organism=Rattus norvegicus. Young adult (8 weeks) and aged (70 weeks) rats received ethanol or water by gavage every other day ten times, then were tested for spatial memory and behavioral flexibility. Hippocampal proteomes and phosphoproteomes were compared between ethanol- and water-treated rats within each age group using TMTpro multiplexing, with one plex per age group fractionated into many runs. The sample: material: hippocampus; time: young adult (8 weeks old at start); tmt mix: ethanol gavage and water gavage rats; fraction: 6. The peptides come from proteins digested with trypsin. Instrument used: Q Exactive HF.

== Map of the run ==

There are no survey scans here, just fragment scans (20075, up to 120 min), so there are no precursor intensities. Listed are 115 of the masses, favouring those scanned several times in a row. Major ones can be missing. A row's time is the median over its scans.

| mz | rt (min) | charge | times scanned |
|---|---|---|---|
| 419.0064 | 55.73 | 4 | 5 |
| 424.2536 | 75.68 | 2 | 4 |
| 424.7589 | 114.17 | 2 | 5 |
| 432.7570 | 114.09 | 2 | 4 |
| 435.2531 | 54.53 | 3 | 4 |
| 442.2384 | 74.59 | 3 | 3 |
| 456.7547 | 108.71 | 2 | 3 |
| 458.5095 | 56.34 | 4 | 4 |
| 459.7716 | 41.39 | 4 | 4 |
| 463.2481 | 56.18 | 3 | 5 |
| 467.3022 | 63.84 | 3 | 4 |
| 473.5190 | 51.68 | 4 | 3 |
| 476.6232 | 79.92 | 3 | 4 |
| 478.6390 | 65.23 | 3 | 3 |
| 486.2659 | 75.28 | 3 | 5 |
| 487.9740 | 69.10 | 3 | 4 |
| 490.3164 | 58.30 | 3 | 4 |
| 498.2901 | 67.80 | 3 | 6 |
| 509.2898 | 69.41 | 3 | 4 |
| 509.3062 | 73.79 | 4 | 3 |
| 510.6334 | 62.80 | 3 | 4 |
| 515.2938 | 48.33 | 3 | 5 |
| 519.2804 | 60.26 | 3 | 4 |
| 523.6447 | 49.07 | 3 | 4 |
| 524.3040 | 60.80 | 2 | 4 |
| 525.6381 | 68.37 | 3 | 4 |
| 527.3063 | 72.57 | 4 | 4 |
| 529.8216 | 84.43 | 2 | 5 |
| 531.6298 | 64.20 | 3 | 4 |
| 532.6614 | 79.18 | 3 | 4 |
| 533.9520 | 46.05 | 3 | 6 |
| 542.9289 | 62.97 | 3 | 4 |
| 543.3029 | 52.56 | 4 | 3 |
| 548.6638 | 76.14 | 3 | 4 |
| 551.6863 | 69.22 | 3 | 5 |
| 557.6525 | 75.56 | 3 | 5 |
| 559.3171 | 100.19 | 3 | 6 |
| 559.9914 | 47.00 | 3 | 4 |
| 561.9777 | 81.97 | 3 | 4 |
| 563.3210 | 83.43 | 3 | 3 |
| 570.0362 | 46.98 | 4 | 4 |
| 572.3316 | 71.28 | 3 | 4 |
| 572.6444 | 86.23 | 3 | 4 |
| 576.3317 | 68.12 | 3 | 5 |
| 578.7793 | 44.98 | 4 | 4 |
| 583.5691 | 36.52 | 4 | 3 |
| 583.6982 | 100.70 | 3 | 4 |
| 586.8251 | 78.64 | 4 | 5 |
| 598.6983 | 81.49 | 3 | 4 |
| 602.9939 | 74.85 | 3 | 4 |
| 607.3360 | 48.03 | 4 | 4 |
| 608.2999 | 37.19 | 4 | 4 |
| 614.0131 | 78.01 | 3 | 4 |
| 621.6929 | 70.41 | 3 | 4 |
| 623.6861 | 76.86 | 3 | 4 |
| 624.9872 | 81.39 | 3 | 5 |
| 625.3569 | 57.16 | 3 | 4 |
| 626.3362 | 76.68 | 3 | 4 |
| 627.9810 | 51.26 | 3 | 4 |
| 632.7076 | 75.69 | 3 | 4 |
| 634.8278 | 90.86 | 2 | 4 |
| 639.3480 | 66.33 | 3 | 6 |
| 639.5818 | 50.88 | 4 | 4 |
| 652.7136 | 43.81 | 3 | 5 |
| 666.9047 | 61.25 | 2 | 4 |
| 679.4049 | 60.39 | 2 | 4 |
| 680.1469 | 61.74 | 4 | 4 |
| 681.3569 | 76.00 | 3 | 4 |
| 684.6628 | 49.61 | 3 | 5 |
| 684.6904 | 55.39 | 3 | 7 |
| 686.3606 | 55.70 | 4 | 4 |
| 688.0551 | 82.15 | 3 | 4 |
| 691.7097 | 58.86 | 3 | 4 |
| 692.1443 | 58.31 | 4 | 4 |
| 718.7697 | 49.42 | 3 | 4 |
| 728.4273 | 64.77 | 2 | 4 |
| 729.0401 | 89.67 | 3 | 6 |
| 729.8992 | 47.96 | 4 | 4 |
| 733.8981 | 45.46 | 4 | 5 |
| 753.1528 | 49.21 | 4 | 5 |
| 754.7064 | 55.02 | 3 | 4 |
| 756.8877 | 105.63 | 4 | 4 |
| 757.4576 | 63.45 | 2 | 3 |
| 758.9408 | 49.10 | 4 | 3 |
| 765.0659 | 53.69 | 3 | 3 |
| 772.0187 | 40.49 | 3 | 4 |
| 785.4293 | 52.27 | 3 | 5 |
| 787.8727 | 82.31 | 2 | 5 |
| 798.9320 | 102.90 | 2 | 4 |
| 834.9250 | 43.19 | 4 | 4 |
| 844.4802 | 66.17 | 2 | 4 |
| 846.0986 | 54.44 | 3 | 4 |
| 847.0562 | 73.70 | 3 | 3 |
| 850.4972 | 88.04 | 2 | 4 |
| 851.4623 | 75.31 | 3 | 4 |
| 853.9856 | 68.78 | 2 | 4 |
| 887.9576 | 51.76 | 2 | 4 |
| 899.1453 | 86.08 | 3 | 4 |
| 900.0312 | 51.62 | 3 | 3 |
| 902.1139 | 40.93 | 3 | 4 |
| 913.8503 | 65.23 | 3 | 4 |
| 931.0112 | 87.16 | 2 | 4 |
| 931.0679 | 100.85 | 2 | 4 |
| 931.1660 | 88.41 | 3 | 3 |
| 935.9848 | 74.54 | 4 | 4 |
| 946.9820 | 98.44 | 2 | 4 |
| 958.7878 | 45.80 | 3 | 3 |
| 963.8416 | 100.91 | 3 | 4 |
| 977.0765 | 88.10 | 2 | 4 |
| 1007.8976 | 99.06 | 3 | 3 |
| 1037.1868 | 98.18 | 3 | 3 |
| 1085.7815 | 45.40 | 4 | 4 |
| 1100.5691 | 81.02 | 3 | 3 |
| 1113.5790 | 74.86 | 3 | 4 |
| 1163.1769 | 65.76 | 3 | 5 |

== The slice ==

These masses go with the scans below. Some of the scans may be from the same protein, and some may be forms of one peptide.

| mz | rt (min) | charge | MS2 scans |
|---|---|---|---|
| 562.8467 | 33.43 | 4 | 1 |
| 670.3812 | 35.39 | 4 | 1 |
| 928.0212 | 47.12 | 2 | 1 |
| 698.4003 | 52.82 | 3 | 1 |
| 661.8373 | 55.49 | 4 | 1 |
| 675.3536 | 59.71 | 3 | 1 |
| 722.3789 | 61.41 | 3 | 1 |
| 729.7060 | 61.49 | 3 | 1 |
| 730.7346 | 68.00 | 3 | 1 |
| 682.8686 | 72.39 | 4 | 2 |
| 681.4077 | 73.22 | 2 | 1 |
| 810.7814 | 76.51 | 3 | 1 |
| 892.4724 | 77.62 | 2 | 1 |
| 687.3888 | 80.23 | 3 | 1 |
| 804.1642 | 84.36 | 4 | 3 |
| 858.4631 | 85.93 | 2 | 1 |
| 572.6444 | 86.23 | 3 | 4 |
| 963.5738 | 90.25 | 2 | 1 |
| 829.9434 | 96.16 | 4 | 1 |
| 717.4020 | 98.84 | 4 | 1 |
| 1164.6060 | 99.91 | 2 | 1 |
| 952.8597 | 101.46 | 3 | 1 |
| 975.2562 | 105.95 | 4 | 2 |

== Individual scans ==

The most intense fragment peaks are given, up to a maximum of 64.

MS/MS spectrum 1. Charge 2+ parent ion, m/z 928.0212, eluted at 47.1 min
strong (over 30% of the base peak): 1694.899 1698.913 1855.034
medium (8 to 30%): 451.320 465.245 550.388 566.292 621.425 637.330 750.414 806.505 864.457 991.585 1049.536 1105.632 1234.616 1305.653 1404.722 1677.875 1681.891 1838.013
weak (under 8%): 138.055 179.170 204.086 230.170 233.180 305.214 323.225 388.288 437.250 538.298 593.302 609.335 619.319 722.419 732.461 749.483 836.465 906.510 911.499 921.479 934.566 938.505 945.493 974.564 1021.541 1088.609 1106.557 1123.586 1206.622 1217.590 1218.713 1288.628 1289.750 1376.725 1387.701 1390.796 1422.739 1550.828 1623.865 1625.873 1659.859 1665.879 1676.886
Candidate: [TMTpro]-C[Carbamidomethyl]TAINGQGQAVK[TMTpro]
Match confidence: secure
Explained peaks:
mz,ion
305.214,cleaved tag
437.250,a1
451.320,y1
465.245,b1
538.298,a2
550.388,y2
566.292,b2
609.335,a3
619.319,b3-H2O
621.425,y3
637.330,b3
722.419,a4
732.461,y4-NH3
749.483,y4
750.414,b4
806.505,y5
836.465,a5
864.457,b5
921.479,b6
934.566,y6
974.564,y7-NH3
991.585,y7
1021.541,a7
1049.536,b7
1088.609,y8-NH3
1105.632,y8
1106.557,b8
1206.622,a9
1217.590,b9-NH3
1218.713,y9
1234.616,b9
1288.628,b10-NH3
1289.750,y10
1305.653,b10
1376.725,a11
1387.701,b11-NH3
1390.796,y11
1404.722,b11
1855.034,p

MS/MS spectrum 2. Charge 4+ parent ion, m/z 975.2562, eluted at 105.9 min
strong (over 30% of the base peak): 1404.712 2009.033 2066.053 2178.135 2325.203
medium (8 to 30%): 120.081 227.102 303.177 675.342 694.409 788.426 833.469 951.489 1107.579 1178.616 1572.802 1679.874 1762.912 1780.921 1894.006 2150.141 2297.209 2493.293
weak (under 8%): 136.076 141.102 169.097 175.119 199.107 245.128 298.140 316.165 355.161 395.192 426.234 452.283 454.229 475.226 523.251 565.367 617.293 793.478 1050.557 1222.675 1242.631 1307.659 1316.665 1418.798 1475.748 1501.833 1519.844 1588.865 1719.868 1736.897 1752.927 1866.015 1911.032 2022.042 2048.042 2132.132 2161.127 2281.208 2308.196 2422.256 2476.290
Candidate: [TMTpro]-FLEVGSERPVTC[Carbamidomethyl]TLDGLFPAPEAGVYLSLGDQR
Match confidence: secure
Explained peaks:
mz,ion
120.081,F immonium
136.076,Y immonium
141.102,int(PA-CO)
169.097,int(PA)
175.119,y1
199.107,int(PE-CO)
227.102,int(PE)
245.128,int(FP)
298.140,int(APE)
303.177,y2
316.165,int(FPA)
355.161,int(PEAG)
395.192,int(PAPE)
452.283,b1
454.229,int(PEAGV)
475.226,y4
523.251,int(PAPEAG)
565.367,b2
617.293,int(PEAGVY)
675.342,y6
694.409,b3
788.426,y7
793.478,b4
951.489,y8
1050.557,y9
1107.579,y10
1178.616,y11
1222.675,b8
1307.659,y12
1404.712,y13
1418.798,b10
1475.748,y14
1501.833,b11-H2O
1519.844,b11
1572.802,y15
1679.874,b12
1719.868,y16
1752.927,a13
1762.912,b13-H2O
1780.921,b13
1866.015,a14
1894.006,b14
2009.033,b15
2048.042,b16-H2O
2066.053,b16
2161.127,b17-H2O
2308.196,b18-H2O
2476.290,b20-H2O

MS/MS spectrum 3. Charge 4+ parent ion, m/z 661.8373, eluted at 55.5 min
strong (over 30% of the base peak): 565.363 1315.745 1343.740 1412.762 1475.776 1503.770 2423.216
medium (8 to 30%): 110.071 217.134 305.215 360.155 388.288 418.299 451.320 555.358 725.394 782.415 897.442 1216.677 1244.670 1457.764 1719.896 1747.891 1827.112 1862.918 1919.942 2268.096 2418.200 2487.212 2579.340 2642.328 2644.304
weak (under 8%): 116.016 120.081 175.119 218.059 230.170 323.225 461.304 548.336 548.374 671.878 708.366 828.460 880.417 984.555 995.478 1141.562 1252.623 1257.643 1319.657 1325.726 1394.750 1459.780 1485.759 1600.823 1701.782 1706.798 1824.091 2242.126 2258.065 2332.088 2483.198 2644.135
Candidate: [TMTpro]-IHTGDRPYVC[Carbamidomethyl]PFDGC[Carbamidomethyl]NK[TMTpro]
Match confidence: secure
Explained peaks:
mz,ion
110.071,H immonium
120.081,F immonium
218.059,int(GC[Carbamidomethyl])
305.215,cleaved tag
360.155,int(PFD)
418.299,b1
451.320,y1
548.336,y2-NH3
555.358,b2
565.363,y2
708.366,y3-NH3
725.394,y3
782.415,y4
828.460,b5
880.417,y5-NH3
897.442,y5
984.555,b6
1141.562,y7
1216.677,a8
1244.670,b8
1315.745,a9
1325.726,b9-H2O
1343.740,b9
1475.776,a10
1485.759,b10-H2O
1503.770,b10
1600.823,b11
1719.896,a12
1747.891,b12
1862.918,b13
1919.942,b14

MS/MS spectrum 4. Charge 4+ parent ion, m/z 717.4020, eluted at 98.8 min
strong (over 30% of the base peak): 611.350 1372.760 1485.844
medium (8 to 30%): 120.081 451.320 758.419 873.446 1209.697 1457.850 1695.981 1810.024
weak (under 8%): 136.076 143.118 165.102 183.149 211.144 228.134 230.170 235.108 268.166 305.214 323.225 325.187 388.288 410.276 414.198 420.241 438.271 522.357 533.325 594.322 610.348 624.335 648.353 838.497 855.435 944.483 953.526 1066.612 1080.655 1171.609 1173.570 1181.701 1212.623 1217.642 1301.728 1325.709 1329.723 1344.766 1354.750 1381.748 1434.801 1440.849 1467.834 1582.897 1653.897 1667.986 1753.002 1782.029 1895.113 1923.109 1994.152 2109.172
Candidate: [TMTpro]-N[Deamidated]LDK[TMTpro]EYLPIGGLADFC[Carbamidomethyl]K[TMTpro]
Match confidence: secure
Explained peaks:
mz,ion
120.081,F immonium
136.076,Y immonium
183.149,int(LP-CO)
211.144,int(LP)
228.134,int(IGG)
268.166,int(PIG)
305.214,cleaved tag
325.187,int(PIGG)
420.241,b1
438.271,int(PIGGL)
451.320,y1
533.325,b2
594.322,y2-NH3
611.350,y2
648.353,b3
758.419,y3
838.497,int(K[TMTpro]EYL)
855.435,y4-H2O
873.446,y4
944.483,y5
1080.655,b4
1171.609,y8
1181.701,a5
1209.697,b5
1344.766,a6
1354.750,b6-H2O
1372.760,b6
1381.748,y10
1457.850,a7
1467.834,b7-H2O
1485.844,b7
1582.897,b8
1667.986,a9
1695.981,b9
1753.002,b10
1782.029,a11
1810.024,b11
1895.113,a12
1923.109,b12
1994.152,b13
2109.172,b14

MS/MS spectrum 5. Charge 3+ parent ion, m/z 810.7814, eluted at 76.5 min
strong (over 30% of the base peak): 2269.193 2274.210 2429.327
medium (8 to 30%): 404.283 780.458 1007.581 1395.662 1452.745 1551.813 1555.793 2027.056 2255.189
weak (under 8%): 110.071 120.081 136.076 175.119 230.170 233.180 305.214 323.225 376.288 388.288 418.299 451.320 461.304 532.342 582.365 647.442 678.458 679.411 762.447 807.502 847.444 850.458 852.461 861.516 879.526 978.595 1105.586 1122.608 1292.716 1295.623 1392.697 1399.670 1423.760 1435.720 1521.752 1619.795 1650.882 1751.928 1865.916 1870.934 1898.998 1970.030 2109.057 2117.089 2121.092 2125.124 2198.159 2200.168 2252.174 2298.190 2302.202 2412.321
Candidate: [TMTpro]-VGAFTVVC[Carbamidomethyl]K[Acetyl]DAEEAK[TMTpro]R
Match confidence: probable
Explained peaks:
mz,ion
120.081,F immonium
175.119,y1
305.214,cleaved tag
376.288,a1
404.283,b1
461.304,b2
532.342,b3
678.458,y3
679.411,b4
762.447,b5-H2O
780.458,b5
807.502,y4
861.516,b6-H2O
879.526,b6
978.595,b7
1007.581,y6
1105.586,y7-NH3
1122.608,y7
1292.716,y8
1423.760,b10
1435.720,y9-NH3
1452.745,y9
1551.813,y10
1650.882,y11
1751.928,y12
1898.998,y13
1970.030,y14
2027.056,y15

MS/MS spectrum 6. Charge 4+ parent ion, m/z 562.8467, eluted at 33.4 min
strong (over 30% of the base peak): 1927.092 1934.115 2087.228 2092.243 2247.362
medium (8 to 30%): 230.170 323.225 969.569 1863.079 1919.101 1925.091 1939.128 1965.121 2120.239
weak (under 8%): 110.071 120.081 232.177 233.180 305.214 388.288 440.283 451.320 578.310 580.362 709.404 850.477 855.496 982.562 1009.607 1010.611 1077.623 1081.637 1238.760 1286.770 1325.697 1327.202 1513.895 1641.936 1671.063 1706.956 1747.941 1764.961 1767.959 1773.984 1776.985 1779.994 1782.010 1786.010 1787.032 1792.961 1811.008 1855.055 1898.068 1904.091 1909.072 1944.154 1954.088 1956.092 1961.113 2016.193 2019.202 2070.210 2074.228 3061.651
Candidate: [TMTpro]-GSEK[TMTpro]PK[TMTpro]EEK[TMTpro]
Match confidence: probable
Explained peaks:
mz,ion
305.214,cleaved tag
451.320,y1
578.310,b3
580.362,y2
709.404,y3
1010.611,b4
1238.760,y5
1671.063,y6

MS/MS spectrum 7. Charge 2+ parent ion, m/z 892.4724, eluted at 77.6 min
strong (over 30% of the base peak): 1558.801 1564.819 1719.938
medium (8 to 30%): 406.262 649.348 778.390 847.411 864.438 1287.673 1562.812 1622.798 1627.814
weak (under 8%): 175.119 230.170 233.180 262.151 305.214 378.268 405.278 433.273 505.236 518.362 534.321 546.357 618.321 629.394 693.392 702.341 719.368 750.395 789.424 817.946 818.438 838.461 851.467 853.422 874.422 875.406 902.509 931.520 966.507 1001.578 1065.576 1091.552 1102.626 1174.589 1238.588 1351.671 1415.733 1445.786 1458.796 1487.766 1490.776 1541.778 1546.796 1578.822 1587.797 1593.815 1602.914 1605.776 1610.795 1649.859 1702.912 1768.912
Candidate: [TMTpro]-QLM[Oxidation]C[Carbamidomethyl]IVTLGGESR
Match confidence: probable
Explained peaks:
mz,ion
175.119,y1
262.151,y2
305.214,cleaved tag
405.278,a1
433.273,b1
505.236,y5
518.362,a2
546.357,b2
618.321,y6
629.394,b3-CH4SO
693.392,b3
702.341,y7-NH3
719.368,y7
789.424,b4-CH4SO
818.438,y8
853.422,b4
902.509,b5-CH4SO
931.520,y9
966.507,b5
1001.578,b6-CH4SO
1065.576,b6
1091.552,y10
1102.626,b7-CH4SO
1174.589,y11-CH4SO
1238.588,y11
1287.673,y12-CH4SO
1351.671,y12
1458.796,b11-CH4SO

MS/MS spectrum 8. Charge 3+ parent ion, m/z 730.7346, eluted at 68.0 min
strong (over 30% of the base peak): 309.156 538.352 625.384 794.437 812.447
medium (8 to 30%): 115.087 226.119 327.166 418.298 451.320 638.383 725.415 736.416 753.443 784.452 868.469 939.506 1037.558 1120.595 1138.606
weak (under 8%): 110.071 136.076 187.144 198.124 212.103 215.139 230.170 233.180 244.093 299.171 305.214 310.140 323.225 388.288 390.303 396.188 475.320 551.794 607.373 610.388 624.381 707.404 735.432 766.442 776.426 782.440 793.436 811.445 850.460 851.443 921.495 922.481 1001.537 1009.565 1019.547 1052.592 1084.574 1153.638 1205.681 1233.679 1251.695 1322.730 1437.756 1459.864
Candidate: [TMTpro]-IGYSSPQTLADQSSK[TMTpro]
Match confidence: secure
Explained peaks:
mz,ion
136.076,Y immonium
187.144,int(TL-CO)
198.124,int(PQ-CO)
215.139,int(TL)
226.119,int(PQ)
244.093,int(DQ)
305.214,cleaved tag
309.156,int(PQT-H2O)
327.166,int(PQT)
390.303,a1
418.298,b1
451.320,y1
475.320,b2
538.352,y2
607.373,y3-H2O
610.388,a3
625.384,y3
638.383,b3
707.404,b4-H2O
725.415,b4
735.432,y4-H2O
736.416,y4-NH3
753.443,y4
784.452,a5
794.437,b5-H2O
812.447,b5
850.460,y5-H2O
851.443,y5-NH3
868.469,y5
921.495,y6-H2O
922.481,y6-NH3
939.506,y6
1009.565,a7
1019.547,b7-H2O
1037.558,b7
1052.592,y7
1120.595,b8-H2O
1138.606,b8
1153.638,y8
1233.679,b9-H2O
1251.695,b9
1322.730,b10
1437.756,b11

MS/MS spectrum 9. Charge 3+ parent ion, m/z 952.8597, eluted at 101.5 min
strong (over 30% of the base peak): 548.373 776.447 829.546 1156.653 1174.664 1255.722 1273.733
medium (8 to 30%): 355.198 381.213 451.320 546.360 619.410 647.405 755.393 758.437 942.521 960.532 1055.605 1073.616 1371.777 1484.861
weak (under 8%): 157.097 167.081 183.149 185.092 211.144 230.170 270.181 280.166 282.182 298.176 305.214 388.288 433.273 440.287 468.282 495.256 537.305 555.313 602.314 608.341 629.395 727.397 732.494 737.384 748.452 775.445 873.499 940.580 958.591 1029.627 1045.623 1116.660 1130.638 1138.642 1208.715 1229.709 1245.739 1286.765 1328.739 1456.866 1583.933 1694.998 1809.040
Candidate: [TMTpro]-NLDK[TMTpro]EYLPIGGLADFC[Trioxidation]K[TMTpro]
Match confidence: uncertain
Explained peaks:
mz,ion
305.214,cleaved tag
451.320,y1
602.314,y2
1208.715,b5
1371.777,b6
1456.866,a7
1484.861,b7
1694.998,b9
1809.040,b11

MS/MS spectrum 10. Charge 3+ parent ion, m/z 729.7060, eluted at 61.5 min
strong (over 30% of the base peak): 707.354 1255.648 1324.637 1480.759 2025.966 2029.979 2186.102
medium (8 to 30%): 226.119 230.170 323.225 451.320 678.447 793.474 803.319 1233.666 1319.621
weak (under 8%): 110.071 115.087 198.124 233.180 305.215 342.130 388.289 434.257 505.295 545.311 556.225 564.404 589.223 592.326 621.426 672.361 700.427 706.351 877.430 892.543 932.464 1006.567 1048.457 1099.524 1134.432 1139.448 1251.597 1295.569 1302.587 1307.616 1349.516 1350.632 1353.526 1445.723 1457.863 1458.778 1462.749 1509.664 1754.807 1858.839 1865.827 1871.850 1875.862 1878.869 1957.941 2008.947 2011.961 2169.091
Candidate: none found

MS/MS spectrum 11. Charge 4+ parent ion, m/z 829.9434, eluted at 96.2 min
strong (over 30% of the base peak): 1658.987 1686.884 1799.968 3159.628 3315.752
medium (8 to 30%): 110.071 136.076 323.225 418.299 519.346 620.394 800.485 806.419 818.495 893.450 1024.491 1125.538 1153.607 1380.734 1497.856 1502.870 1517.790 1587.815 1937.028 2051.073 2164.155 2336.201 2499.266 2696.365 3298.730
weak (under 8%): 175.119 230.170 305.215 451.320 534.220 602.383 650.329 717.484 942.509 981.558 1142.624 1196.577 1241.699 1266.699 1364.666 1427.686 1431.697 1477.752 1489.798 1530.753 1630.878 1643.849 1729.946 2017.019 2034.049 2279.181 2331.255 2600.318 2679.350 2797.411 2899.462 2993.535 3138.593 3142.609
Candidate: no confident match

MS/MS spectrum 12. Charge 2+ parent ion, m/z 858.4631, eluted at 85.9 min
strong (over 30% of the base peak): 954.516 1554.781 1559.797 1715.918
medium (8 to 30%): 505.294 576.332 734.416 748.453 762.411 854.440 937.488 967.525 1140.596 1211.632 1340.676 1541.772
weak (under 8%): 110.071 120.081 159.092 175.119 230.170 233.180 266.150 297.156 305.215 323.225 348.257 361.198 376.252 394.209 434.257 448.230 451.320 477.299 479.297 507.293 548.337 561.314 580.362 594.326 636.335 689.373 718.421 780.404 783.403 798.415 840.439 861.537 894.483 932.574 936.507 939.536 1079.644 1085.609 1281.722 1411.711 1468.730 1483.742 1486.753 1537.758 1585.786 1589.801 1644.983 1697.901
Candidate: [TMTpro]-AEAWPPAQISWR
Match confidence: secure
Explained peaks:
mz,ion
159.092,W immonium
175.119,y1
266.150,int(PPA)
297.156,int(PAQ)
305.215,cleaved tag
348.257,a1
361.198,y2
376.252,b1
394.209,int(PPAQ)
448.230,y3
477.299,a2
505.294,b2
507.293,int(PPAQI)
548.337,a3
561.314,y4
576.332,b3
594.326,int(PPAQIS)
689.373,y5
734.416,a4
762.411,b4
840.439,y7-NH3
936.507,y8-H2O
937.488,y8-NH3
954.516,y8
1140.596,y9
1211.632,y10
1340.676,y11
1715.918,p

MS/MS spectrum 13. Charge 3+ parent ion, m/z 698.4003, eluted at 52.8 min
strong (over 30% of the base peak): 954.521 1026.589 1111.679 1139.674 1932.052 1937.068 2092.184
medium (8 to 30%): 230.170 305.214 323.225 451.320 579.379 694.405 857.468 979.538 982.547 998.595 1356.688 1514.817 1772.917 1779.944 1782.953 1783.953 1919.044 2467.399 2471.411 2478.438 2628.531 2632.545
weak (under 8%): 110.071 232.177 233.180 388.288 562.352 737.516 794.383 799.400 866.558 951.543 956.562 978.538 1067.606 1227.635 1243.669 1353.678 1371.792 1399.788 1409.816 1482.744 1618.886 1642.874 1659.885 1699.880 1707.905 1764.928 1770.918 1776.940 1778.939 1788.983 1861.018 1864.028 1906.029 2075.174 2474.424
Candidate: [TMTpro]-K[TMTpro]EC[Carbamidomethyl]LPYDQK[TMTpro]
Match confidence: secure
Explained peaks:
mz,ion
305.214,cleaved tag
451.320,y1
562.352,y2-NH3
579.379,y2
694.405,y3
737.516,b1
857.468,y4
866.558,b2
954.521,y5
998.595,a3
1026.589,b3
1067.606,y6
1111.679,a4
1139.674,b4
1227.635,y7
1356.688,y8
1371.792,a6
1399.788,b6
1514.817,b7
1642.874,b8

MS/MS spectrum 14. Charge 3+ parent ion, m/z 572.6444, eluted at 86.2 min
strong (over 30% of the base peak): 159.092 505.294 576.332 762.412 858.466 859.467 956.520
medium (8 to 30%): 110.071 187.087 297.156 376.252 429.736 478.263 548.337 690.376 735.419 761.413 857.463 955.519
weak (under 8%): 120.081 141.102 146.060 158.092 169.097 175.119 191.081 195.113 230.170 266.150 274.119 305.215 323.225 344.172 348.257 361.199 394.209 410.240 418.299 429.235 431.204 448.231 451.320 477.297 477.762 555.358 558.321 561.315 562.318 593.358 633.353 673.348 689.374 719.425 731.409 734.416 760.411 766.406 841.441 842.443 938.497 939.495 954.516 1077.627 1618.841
The same neutral mass as scan 12, in a different charge state and at about the same time. Recurring here: scan 12's b3, b4, y1, y2, y3, y4, y5 and y8.
Candidate: [TMTpro]-AEAWPPAQISWR
Match confidence: secure
Explained peaks:
mz,ion
141.102,int(PA-CO)
158.092,y1-NH3
159.092,W immonium
169.097,int(PA)
175.119,y1
195.113,int(PP)
266.150,int(PPA)
274.119,int(SW)
297.156,int(PAQ)
305.215,cleaved tag
344.172,y2-NH3
348.257,a1
361.199,y2
376.252,b1
394.209,int(PPAQ)
410.240,int(PAQI)
429.235,y7++
431.204,y3-NH3
448.231,y3
477.297,a2
477.762,y8++
505.294,b2
548.337,a3
558.321,b3-H2O
561.315,y4
576.332,b3
689.374,y5
734.416,a4
760.411,y6
762.412,b4
857.463,y7
858.466,p++
859.467,b5
954.516,y8
956.520,b6

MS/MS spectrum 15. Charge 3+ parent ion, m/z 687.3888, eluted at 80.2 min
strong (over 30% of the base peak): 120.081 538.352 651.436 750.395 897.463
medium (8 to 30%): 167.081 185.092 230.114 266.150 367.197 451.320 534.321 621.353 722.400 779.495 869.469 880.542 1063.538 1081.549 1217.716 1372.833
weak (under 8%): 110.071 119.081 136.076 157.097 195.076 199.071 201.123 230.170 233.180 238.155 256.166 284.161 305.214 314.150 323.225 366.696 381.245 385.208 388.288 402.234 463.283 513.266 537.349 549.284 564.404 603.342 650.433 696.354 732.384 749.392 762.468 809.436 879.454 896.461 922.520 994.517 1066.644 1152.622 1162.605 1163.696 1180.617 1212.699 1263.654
Candidate: [TMTpro]-GTASEFPSVTQLSK[TMTpro]
Match confidence: secure
Explained peaks:
mz,ion
120.081,F immonium
157.097,int(PS-CO)
167.081,int(PS-H2O)
185.092,int(PS)
201.123,int(VT)
230.114,int(TQ)
266.150,int(PSV-H2O)
284.161,int(PSV)
305.214,cleaved tag
381.245,y4-H2O++
385.208,int(PSVT)
451.320,y1
463.283,b2
513.266,int(PSVTQ)
534.321,b3
538.352,y2
603.342,b4-H2O
621.353,b4
651.436,y3
722.400,a5
732.384,b5-H2O
750.395,b5
762.468,y4-NH3
779.495,y4
869.469,a6
879.454,b6-H2O
880.542,y5
897.463,b6
994.517,b7
1063.538,b8-H2O
1066.644,y7
1081.549,b8
1152.622,a9
1162.605,b9-H2O
1163.696,y8
1180.617,b9
1263.654,b10-H2O

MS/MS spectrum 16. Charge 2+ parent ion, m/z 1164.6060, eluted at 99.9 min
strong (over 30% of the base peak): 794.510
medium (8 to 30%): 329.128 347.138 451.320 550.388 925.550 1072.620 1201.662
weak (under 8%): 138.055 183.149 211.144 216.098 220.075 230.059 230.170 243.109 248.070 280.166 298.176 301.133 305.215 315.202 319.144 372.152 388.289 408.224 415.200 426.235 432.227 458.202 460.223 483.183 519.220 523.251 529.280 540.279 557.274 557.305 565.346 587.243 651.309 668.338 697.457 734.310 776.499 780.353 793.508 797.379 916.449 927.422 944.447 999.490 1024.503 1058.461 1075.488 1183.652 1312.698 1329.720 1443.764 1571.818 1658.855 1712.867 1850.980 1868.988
Candidate: C[Carbamidomethyl]SVLPLSQNQEFMPFVK[TMTpro]
Match confidence: secure
Explained peaks:
mz,ion
183.149,int(LP-CO)
211.144,int(LP)
216.098,int(SQ)
220.075,a2
230.059,b2-H2O
243.109,int(QN)
248.070,b2
280.166,int(PLS-H2O)
298.176,int(PLS)
305.215,cleaved tag
319.144,a3
329.128,b3-H2O
347.138,b3
372.152,int(NQE)
426.235,int(PLSQ)
432.227,a4
451.320,y1
458.202,int(SQNQ)
460.223,b4
519.220,int(NQEF)
529.280,a5
540.279,int(PLSQN)
550.388,y2
557.274,b5
668.338,int(PLSQNQ)
697.457,y3
776.499,y4-H2O
794.510,y4
925.550,y5
999.490,b9
1072.620,y6
1183.652,y7-H2O
1201.662,y7
1312.698,y8-NH3
1329.720,y8
1443.764,y9
1571.818,y10
1658.855,y11
1850.980,y13-H2O
1868.988,y13

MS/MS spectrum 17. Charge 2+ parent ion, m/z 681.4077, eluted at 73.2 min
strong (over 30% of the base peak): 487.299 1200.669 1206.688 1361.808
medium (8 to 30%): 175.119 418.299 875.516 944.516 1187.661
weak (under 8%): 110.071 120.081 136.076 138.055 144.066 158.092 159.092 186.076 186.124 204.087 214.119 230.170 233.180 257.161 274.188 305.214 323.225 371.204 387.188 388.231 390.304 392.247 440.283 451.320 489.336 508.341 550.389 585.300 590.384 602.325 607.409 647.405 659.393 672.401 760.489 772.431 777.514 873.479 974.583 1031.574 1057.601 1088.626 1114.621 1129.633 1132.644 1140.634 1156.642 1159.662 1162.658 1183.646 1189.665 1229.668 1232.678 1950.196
Candidate: [TMTpro]-LATGLDVNVR
Match confidence: secure
Explained peaks:
mz,ion
158.092,y1-NH3
175.119,y1
257.161,y2-NH3
274.188,y2
305.214,cleaved tag
371.204,y3-NH3
387.188,int(TGLD)
388.231,y3
390.304,a1
418.299,b1
487.299,y4
489.336,b2
585.300,y5-NH3
590.384,b3
602.325,y5
647.405,b4
672.401,p-H2O++
760.489,b5
772.431,y7
873.479,y8
875.516,b6
944.516,y9
974.583,b7
1088.626,b8
1361.808,p

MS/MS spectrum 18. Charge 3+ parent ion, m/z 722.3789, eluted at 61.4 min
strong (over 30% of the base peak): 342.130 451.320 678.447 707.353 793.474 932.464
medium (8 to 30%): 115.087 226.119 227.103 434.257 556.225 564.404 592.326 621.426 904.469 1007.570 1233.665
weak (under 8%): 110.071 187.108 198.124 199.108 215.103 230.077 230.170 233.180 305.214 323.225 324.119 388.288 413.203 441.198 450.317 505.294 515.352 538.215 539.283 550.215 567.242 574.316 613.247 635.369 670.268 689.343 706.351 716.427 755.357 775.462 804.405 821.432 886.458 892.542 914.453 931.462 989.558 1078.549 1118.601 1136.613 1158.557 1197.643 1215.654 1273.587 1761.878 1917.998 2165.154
Candidate: [TMTpro]-EASDPQPEDVDGGLK[TMTpro]
Match confidence: secure
Explained peaks:
mz,ion
187.108,int(DV-CO)
198.124,int(PQ-CO)
199.108,int(PE-CO)
215.103,int(DV)
226.119,int(PQ)
227.103,int(PE)
230.077,int(DGG)
305.214,cleaved tag
324.119,int(PED-H2O)
342.130,int(PED)
434.257,b1
441.198,int(PEDV)
451.320,y1
505.294,b2
556.225,int(PEDVD)
564.404,y2
567.242,int(PQPED)
574.316,b3-H2O
592.326,b3
613.247,int(PEDVDG)
621.426,y3
678.447,y4
689.343,b4-H2O
707.353,b4
775.462,y5-H2O
793.474,y5
804.405,b5
892.542,y6
904.469,a6
914.453,b6-H2O
932.464,b6
989.558,y7-H2O
1007.570,y7
1118.601,y8-H2O
1136.613,y8
1158.557,b8
1215.654,y9-H2O
1233.665,y9
1273.587,b9

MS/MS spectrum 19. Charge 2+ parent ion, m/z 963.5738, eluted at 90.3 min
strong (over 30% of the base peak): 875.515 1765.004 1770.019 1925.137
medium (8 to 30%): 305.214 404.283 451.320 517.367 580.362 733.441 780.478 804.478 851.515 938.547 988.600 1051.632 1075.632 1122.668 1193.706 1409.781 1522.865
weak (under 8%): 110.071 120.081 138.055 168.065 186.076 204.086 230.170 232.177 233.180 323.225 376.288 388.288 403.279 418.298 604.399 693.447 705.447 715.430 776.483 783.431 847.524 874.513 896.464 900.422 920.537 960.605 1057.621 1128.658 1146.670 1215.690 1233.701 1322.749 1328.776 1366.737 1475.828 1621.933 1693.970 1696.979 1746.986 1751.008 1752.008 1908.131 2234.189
Candidate: [TMTpro]-VLSEAAISASLEK[TMTpro]
Match confidence: secure
Explained peaks:
mz,ion
305.214,cleaved tag
376.288,a1
404.283,b1
451.320,y1
517.367,b2
580.362,y2
604.399,b3
693.447,y3
705.447,a4
715.430,b4-H2O
733.441,b4
776.483,a5
780.478,y4
804.478,b5
847.524,a6
851.515,y5
875.515,b6
920.537,y6-H2O
938.547,y6
960.605,a7
988.600,b7
1051.632,y7
1057.621,b8-H2O
1075.632,b8
1122.668,y8
1128.658,b9-H2O
1146.670,b9
1193.706,y9
1215.690,b10-H2O
1233.701,b10
1322.749,y10
1328.776,b11-H2O
1409.781,y11
1475.828,b12
1522.865,y12

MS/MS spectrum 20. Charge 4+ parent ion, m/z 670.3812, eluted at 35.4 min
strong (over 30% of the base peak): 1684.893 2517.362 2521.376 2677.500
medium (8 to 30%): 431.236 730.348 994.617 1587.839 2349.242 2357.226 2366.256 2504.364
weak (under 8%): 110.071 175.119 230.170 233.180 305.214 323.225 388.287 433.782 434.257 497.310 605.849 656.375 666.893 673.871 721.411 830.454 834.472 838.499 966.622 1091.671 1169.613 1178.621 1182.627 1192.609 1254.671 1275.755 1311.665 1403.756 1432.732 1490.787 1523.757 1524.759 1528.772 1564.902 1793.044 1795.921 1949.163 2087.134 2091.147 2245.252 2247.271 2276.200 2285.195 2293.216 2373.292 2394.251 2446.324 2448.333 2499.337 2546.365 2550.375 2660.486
Candidate: [TMTpro]-EK[TMTpro]QPPSGPSK[TMTpro]PSDGQAR
Match confidence: secure
Explained peaks:
mz,ion
175.119,y1
305.214,cleaved tag
431.236,y4
433.782,b2++
434.257,b1
666.893,b7++
673.871,y10++
730.348,y7
966.622,a3
994.617,b3
1091.671,b4
1275.755,b6
1403.756,y11
1490.787,y12
1587.839,y13
1684.893,y14
1795.921,y15-NH3
1949.163,b10
2245.252,y16

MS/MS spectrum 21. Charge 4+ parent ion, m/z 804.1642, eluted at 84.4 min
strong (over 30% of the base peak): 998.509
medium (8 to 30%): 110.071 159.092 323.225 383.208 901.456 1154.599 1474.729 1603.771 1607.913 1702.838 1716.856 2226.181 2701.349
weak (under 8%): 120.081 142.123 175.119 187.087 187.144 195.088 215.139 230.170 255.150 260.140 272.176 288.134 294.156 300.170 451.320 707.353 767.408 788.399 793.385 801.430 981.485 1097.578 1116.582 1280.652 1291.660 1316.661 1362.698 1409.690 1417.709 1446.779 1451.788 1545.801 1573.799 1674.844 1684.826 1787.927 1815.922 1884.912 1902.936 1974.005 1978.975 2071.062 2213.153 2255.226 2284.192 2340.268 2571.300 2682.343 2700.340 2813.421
Candidate: [TMTpro]-ITWLEGTEASLSC[Carbamidomethyl]VAHGVPPPSVSC[Carbamidomethyl]VR
Match confidence: probable
Explained peaks:
mz,ion
110.071,H immonium
159.092,W immonium
175.119,y1
195.088,int(HG)
260.140,int(TW-CO)
272.176,int(WL-CO)
288.134,int(TW)
294.156,int(HGV)
300.170,int(WL)
707.353,y6
901.456,y8
981.485,y9-NH3
998.509,y9
1097.578,y10
1154.599,y11
1291.660,y12
1362.698,y13
1603.771,y15-H2O

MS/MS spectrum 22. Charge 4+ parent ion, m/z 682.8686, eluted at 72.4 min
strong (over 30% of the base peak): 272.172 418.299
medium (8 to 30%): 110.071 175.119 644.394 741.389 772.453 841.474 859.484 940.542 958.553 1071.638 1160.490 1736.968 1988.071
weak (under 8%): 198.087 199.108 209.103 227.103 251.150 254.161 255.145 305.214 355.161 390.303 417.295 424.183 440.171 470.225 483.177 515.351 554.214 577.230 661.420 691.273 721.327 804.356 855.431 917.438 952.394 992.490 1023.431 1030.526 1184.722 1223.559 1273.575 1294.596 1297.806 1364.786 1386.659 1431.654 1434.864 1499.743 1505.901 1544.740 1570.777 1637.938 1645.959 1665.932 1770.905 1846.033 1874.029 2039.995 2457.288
Candidate: [TMTpro]-IPEQSVLLLHAC[Carbamidomethyl]AHNPTGVDPR
Match confidence: secure
Explained peaks:
mz,ion
110.071,H immonium
175.119,y1
199.108,int(PT)
209.103,int(HA)
227.103,int(PE)
251.150,int(LH)
254.161,y2-H2O
255.145,y2-NH3
272.172,y2
305.214,cleaved tag
355.161,int(PEQ)
390.303,a1
418.299,b1
440.171,int(HAC[Carbamidomethyl]A)
470.225,int(PTGVD)
483.177,int(C[Carbamidomethyl]AHN)
515.351,b2
644.394,b3
741.389,y7
772.453,b4
841.474,b5-H2O
855.431,y8
859.484,b5
940.542,b6-H2O
958.553,b6
992.490,y9
1071.638,b7
1184.722,b8
1223.559,y11
1294.596,y12
1297.806,b9
1431.654,y13
1434.864,b10
1505.901,b11
1544.740,y14
1637.938,a12
1665.932,b12
1736.968,b13
1770.905,y16
1846.033,a14
1874.029,b14
1988.071,b15
2457.288,b20

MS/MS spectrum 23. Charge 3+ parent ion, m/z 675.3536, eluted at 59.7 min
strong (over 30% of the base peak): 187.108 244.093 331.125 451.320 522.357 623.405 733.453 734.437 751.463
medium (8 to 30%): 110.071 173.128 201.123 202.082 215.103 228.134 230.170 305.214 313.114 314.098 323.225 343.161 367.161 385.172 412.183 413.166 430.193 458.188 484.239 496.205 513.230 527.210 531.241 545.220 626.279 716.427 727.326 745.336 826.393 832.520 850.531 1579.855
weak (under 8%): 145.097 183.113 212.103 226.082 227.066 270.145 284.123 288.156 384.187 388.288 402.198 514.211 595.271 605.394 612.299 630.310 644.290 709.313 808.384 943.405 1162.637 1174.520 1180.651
Candidate: DVQDSVTVSNEVQTAK[TMTpro]
Match confidence: secure
Explained peaks:
mz,ion
173.128,int(VT-CO)
183.113,int(VT-H2O)
187.108,a2
201.123,int(VT)
202.082,int(SN)
215.103,b2
228.134,int(VQ)
244.093,int(QD)
270.145,int(SVT-H2O)
288.156,int(SVT)
305.214,cleaved tag
313.114,int(QDS-H2O)
331.125,int(QDS)
343.161,b3
402.198,int(TVSN)
430.193,a4
451.320,y1
458.188,b4
522.357,y2
527.210,b5-H2O
545.220,b5
605.394,y3-H2O
623.405,y3
626.279,b6-H2O
644.290,b6
727.326,b7-H2O
733.453,y4-H2O
734.437,y4-NH3
745.336,b7
751.463,y4
826.393,b8-H2O
832.520,y5-H2O
850.531,y5
1162.637,y8-H2O
1174.520,b11
1180.651,y8

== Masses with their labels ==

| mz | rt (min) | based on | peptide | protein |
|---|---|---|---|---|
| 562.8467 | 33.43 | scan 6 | [TMTpro]-GSEK[TMTpro]PK[TMTpro]EEK[TMTpro] | Lmod1 |
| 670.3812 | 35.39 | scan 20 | [TMTpro]-EK[TMTpro]QPPSGPSK[TMTpro]PSDGQAR | Lmod1 |
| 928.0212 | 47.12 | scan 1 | [TMTpro]-C[Carbamidomethyl]TAINGQGQAVK[TMTpro] | Icam5 |
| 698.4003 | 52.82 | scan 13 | [TMTpro]-K[TMTpro]EC[Carbamidomethyl]LPYDQK[TMTpro] | Ncoa7 |
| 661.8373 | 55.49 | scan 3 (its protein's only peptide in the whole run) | [TMTpro]-IHTGDRPYVC[Carbamidomethyl]PFDGC[Carbamidomethyl]NK[TMTpro] | Yy1 (rests on one peptide) |
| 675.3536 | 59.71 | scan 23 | DVQDSVTVSNEVQTAK[TMTpro] | Capza1 |
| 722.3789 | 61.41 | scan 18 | [TMTpro]-EASDPQPEDVDGGLK[TMTpro] | Capza1 |
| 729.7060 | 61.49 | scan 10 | not assigned | - |
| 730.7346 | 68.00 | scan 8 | [TMTpro]-IGYSSPQTLADQSSK[TMTpro] | Acsl3 |
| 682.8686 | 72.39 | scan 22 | [TMTpro]-IPEQSVLLLHAC[Carbamidomethyl]AHNPTGVDPR | Got2 |
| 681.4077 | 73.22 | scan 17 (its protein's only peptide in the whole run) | [TMTpro]-LATGLDVNVR | Mindy1 (rests on one peptide) |
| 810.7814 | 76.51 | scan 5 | [TMTpro]-VGAFTVVC[Carbamidomethyl]K[Acetyl]DAEEAK[TMTpro]R | Got2 |
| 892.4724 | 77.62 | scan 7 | [TMTpro]-QLM[Oxidation]C[Carbamidomethyl]IVTLGGESR | Icam5 |
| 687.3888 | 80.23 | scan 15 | [TMTpro]-GTASEFPSVTQLSK[TMTpro] | Ncoa7 |
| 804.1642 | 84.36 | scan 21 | [TMTpro]-ITWLEGTEASLSC[Carbamidomethyl]VAHGVPPPSVSC[Carbamidomethyl]VR | Icam5 |
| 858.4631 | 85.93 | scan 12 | [TMTpro]-AEAWPPAQISWR | Icam5 |
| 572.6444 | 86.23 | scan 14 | [TMTpro]-AEAWPPAQISWR | Icam5 |
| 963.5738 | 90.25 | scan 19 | [TMTpro]-VLSEAAISASLEK[TMTpro] | Acsl3 |
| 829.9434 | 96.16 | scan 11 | not assigned | - |
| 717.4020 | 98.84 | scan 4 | [TMTpro]-N[Deamidated]LDK[TMTpro]EYLPIGGLADFC[Carbamidomethyl]K[TMTpro] | Got2 |
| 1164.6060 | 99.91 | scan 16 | C[Carbamidomethyl]SVLPLSQNQEFMPFVK[TMTpro] | Gars1 |
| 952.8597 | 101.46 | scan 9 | [TMTpro]-NLDK[TMTpro]EYLPIGGLADFC[Trioxidation]K[TMTpro] (only a guess) | Got2, if the peptide is right |
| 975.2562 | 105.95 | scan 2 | [TMTpro]-FLEVGSERPVTC[Carbamidomethyl]TLDGLFPAPEAGVYLSLGDQR | Icam5 |

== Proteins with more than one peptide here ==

- Scans 1, 2, 7, 12, 14 and 21: 5 peptides of Intercellular adhesion molecule 5 (Icam5, D4A435). These scans cover residues 238-270, 299-311, 470-481, 502-528 and 769-780 of its 917 residues.
- Scans 4, 5 and 22: 3 peptides of Aspartate aminotransferase, mitochondrial (Got2, P00507). These scans cover residues 91-107, 201-222 and 288-303 of its 430 residues. Scan 9 may belong here too.
- Scans 6 and 20: 2 peptides of Leiomodin-1 (Lmod1, A0A0G2K0D3). These scans cover residues 145-153 and 287-303 of its 595 residues.
- Scans 8 and 19: 2 peptides of Fatty acid CoA ligase Acsl3 (Acsl3, Q63151). These scans cover residues 349-363 and 661-673 of its 720 residues.
- Scans 13 and 15: 2 peptides of Nuclear receptor coactivator 7 (Ncoa7, F1LWN1). These scans cover residues 382-395 and 440-448 of its 968 residues.
- Scans 18 and 23: 2 peptides of F-actin-capping protein subunit alpha-1 (Capza1, B2GUZ5). These scans cover residues 104-118 and 211-226 of its 286 residues.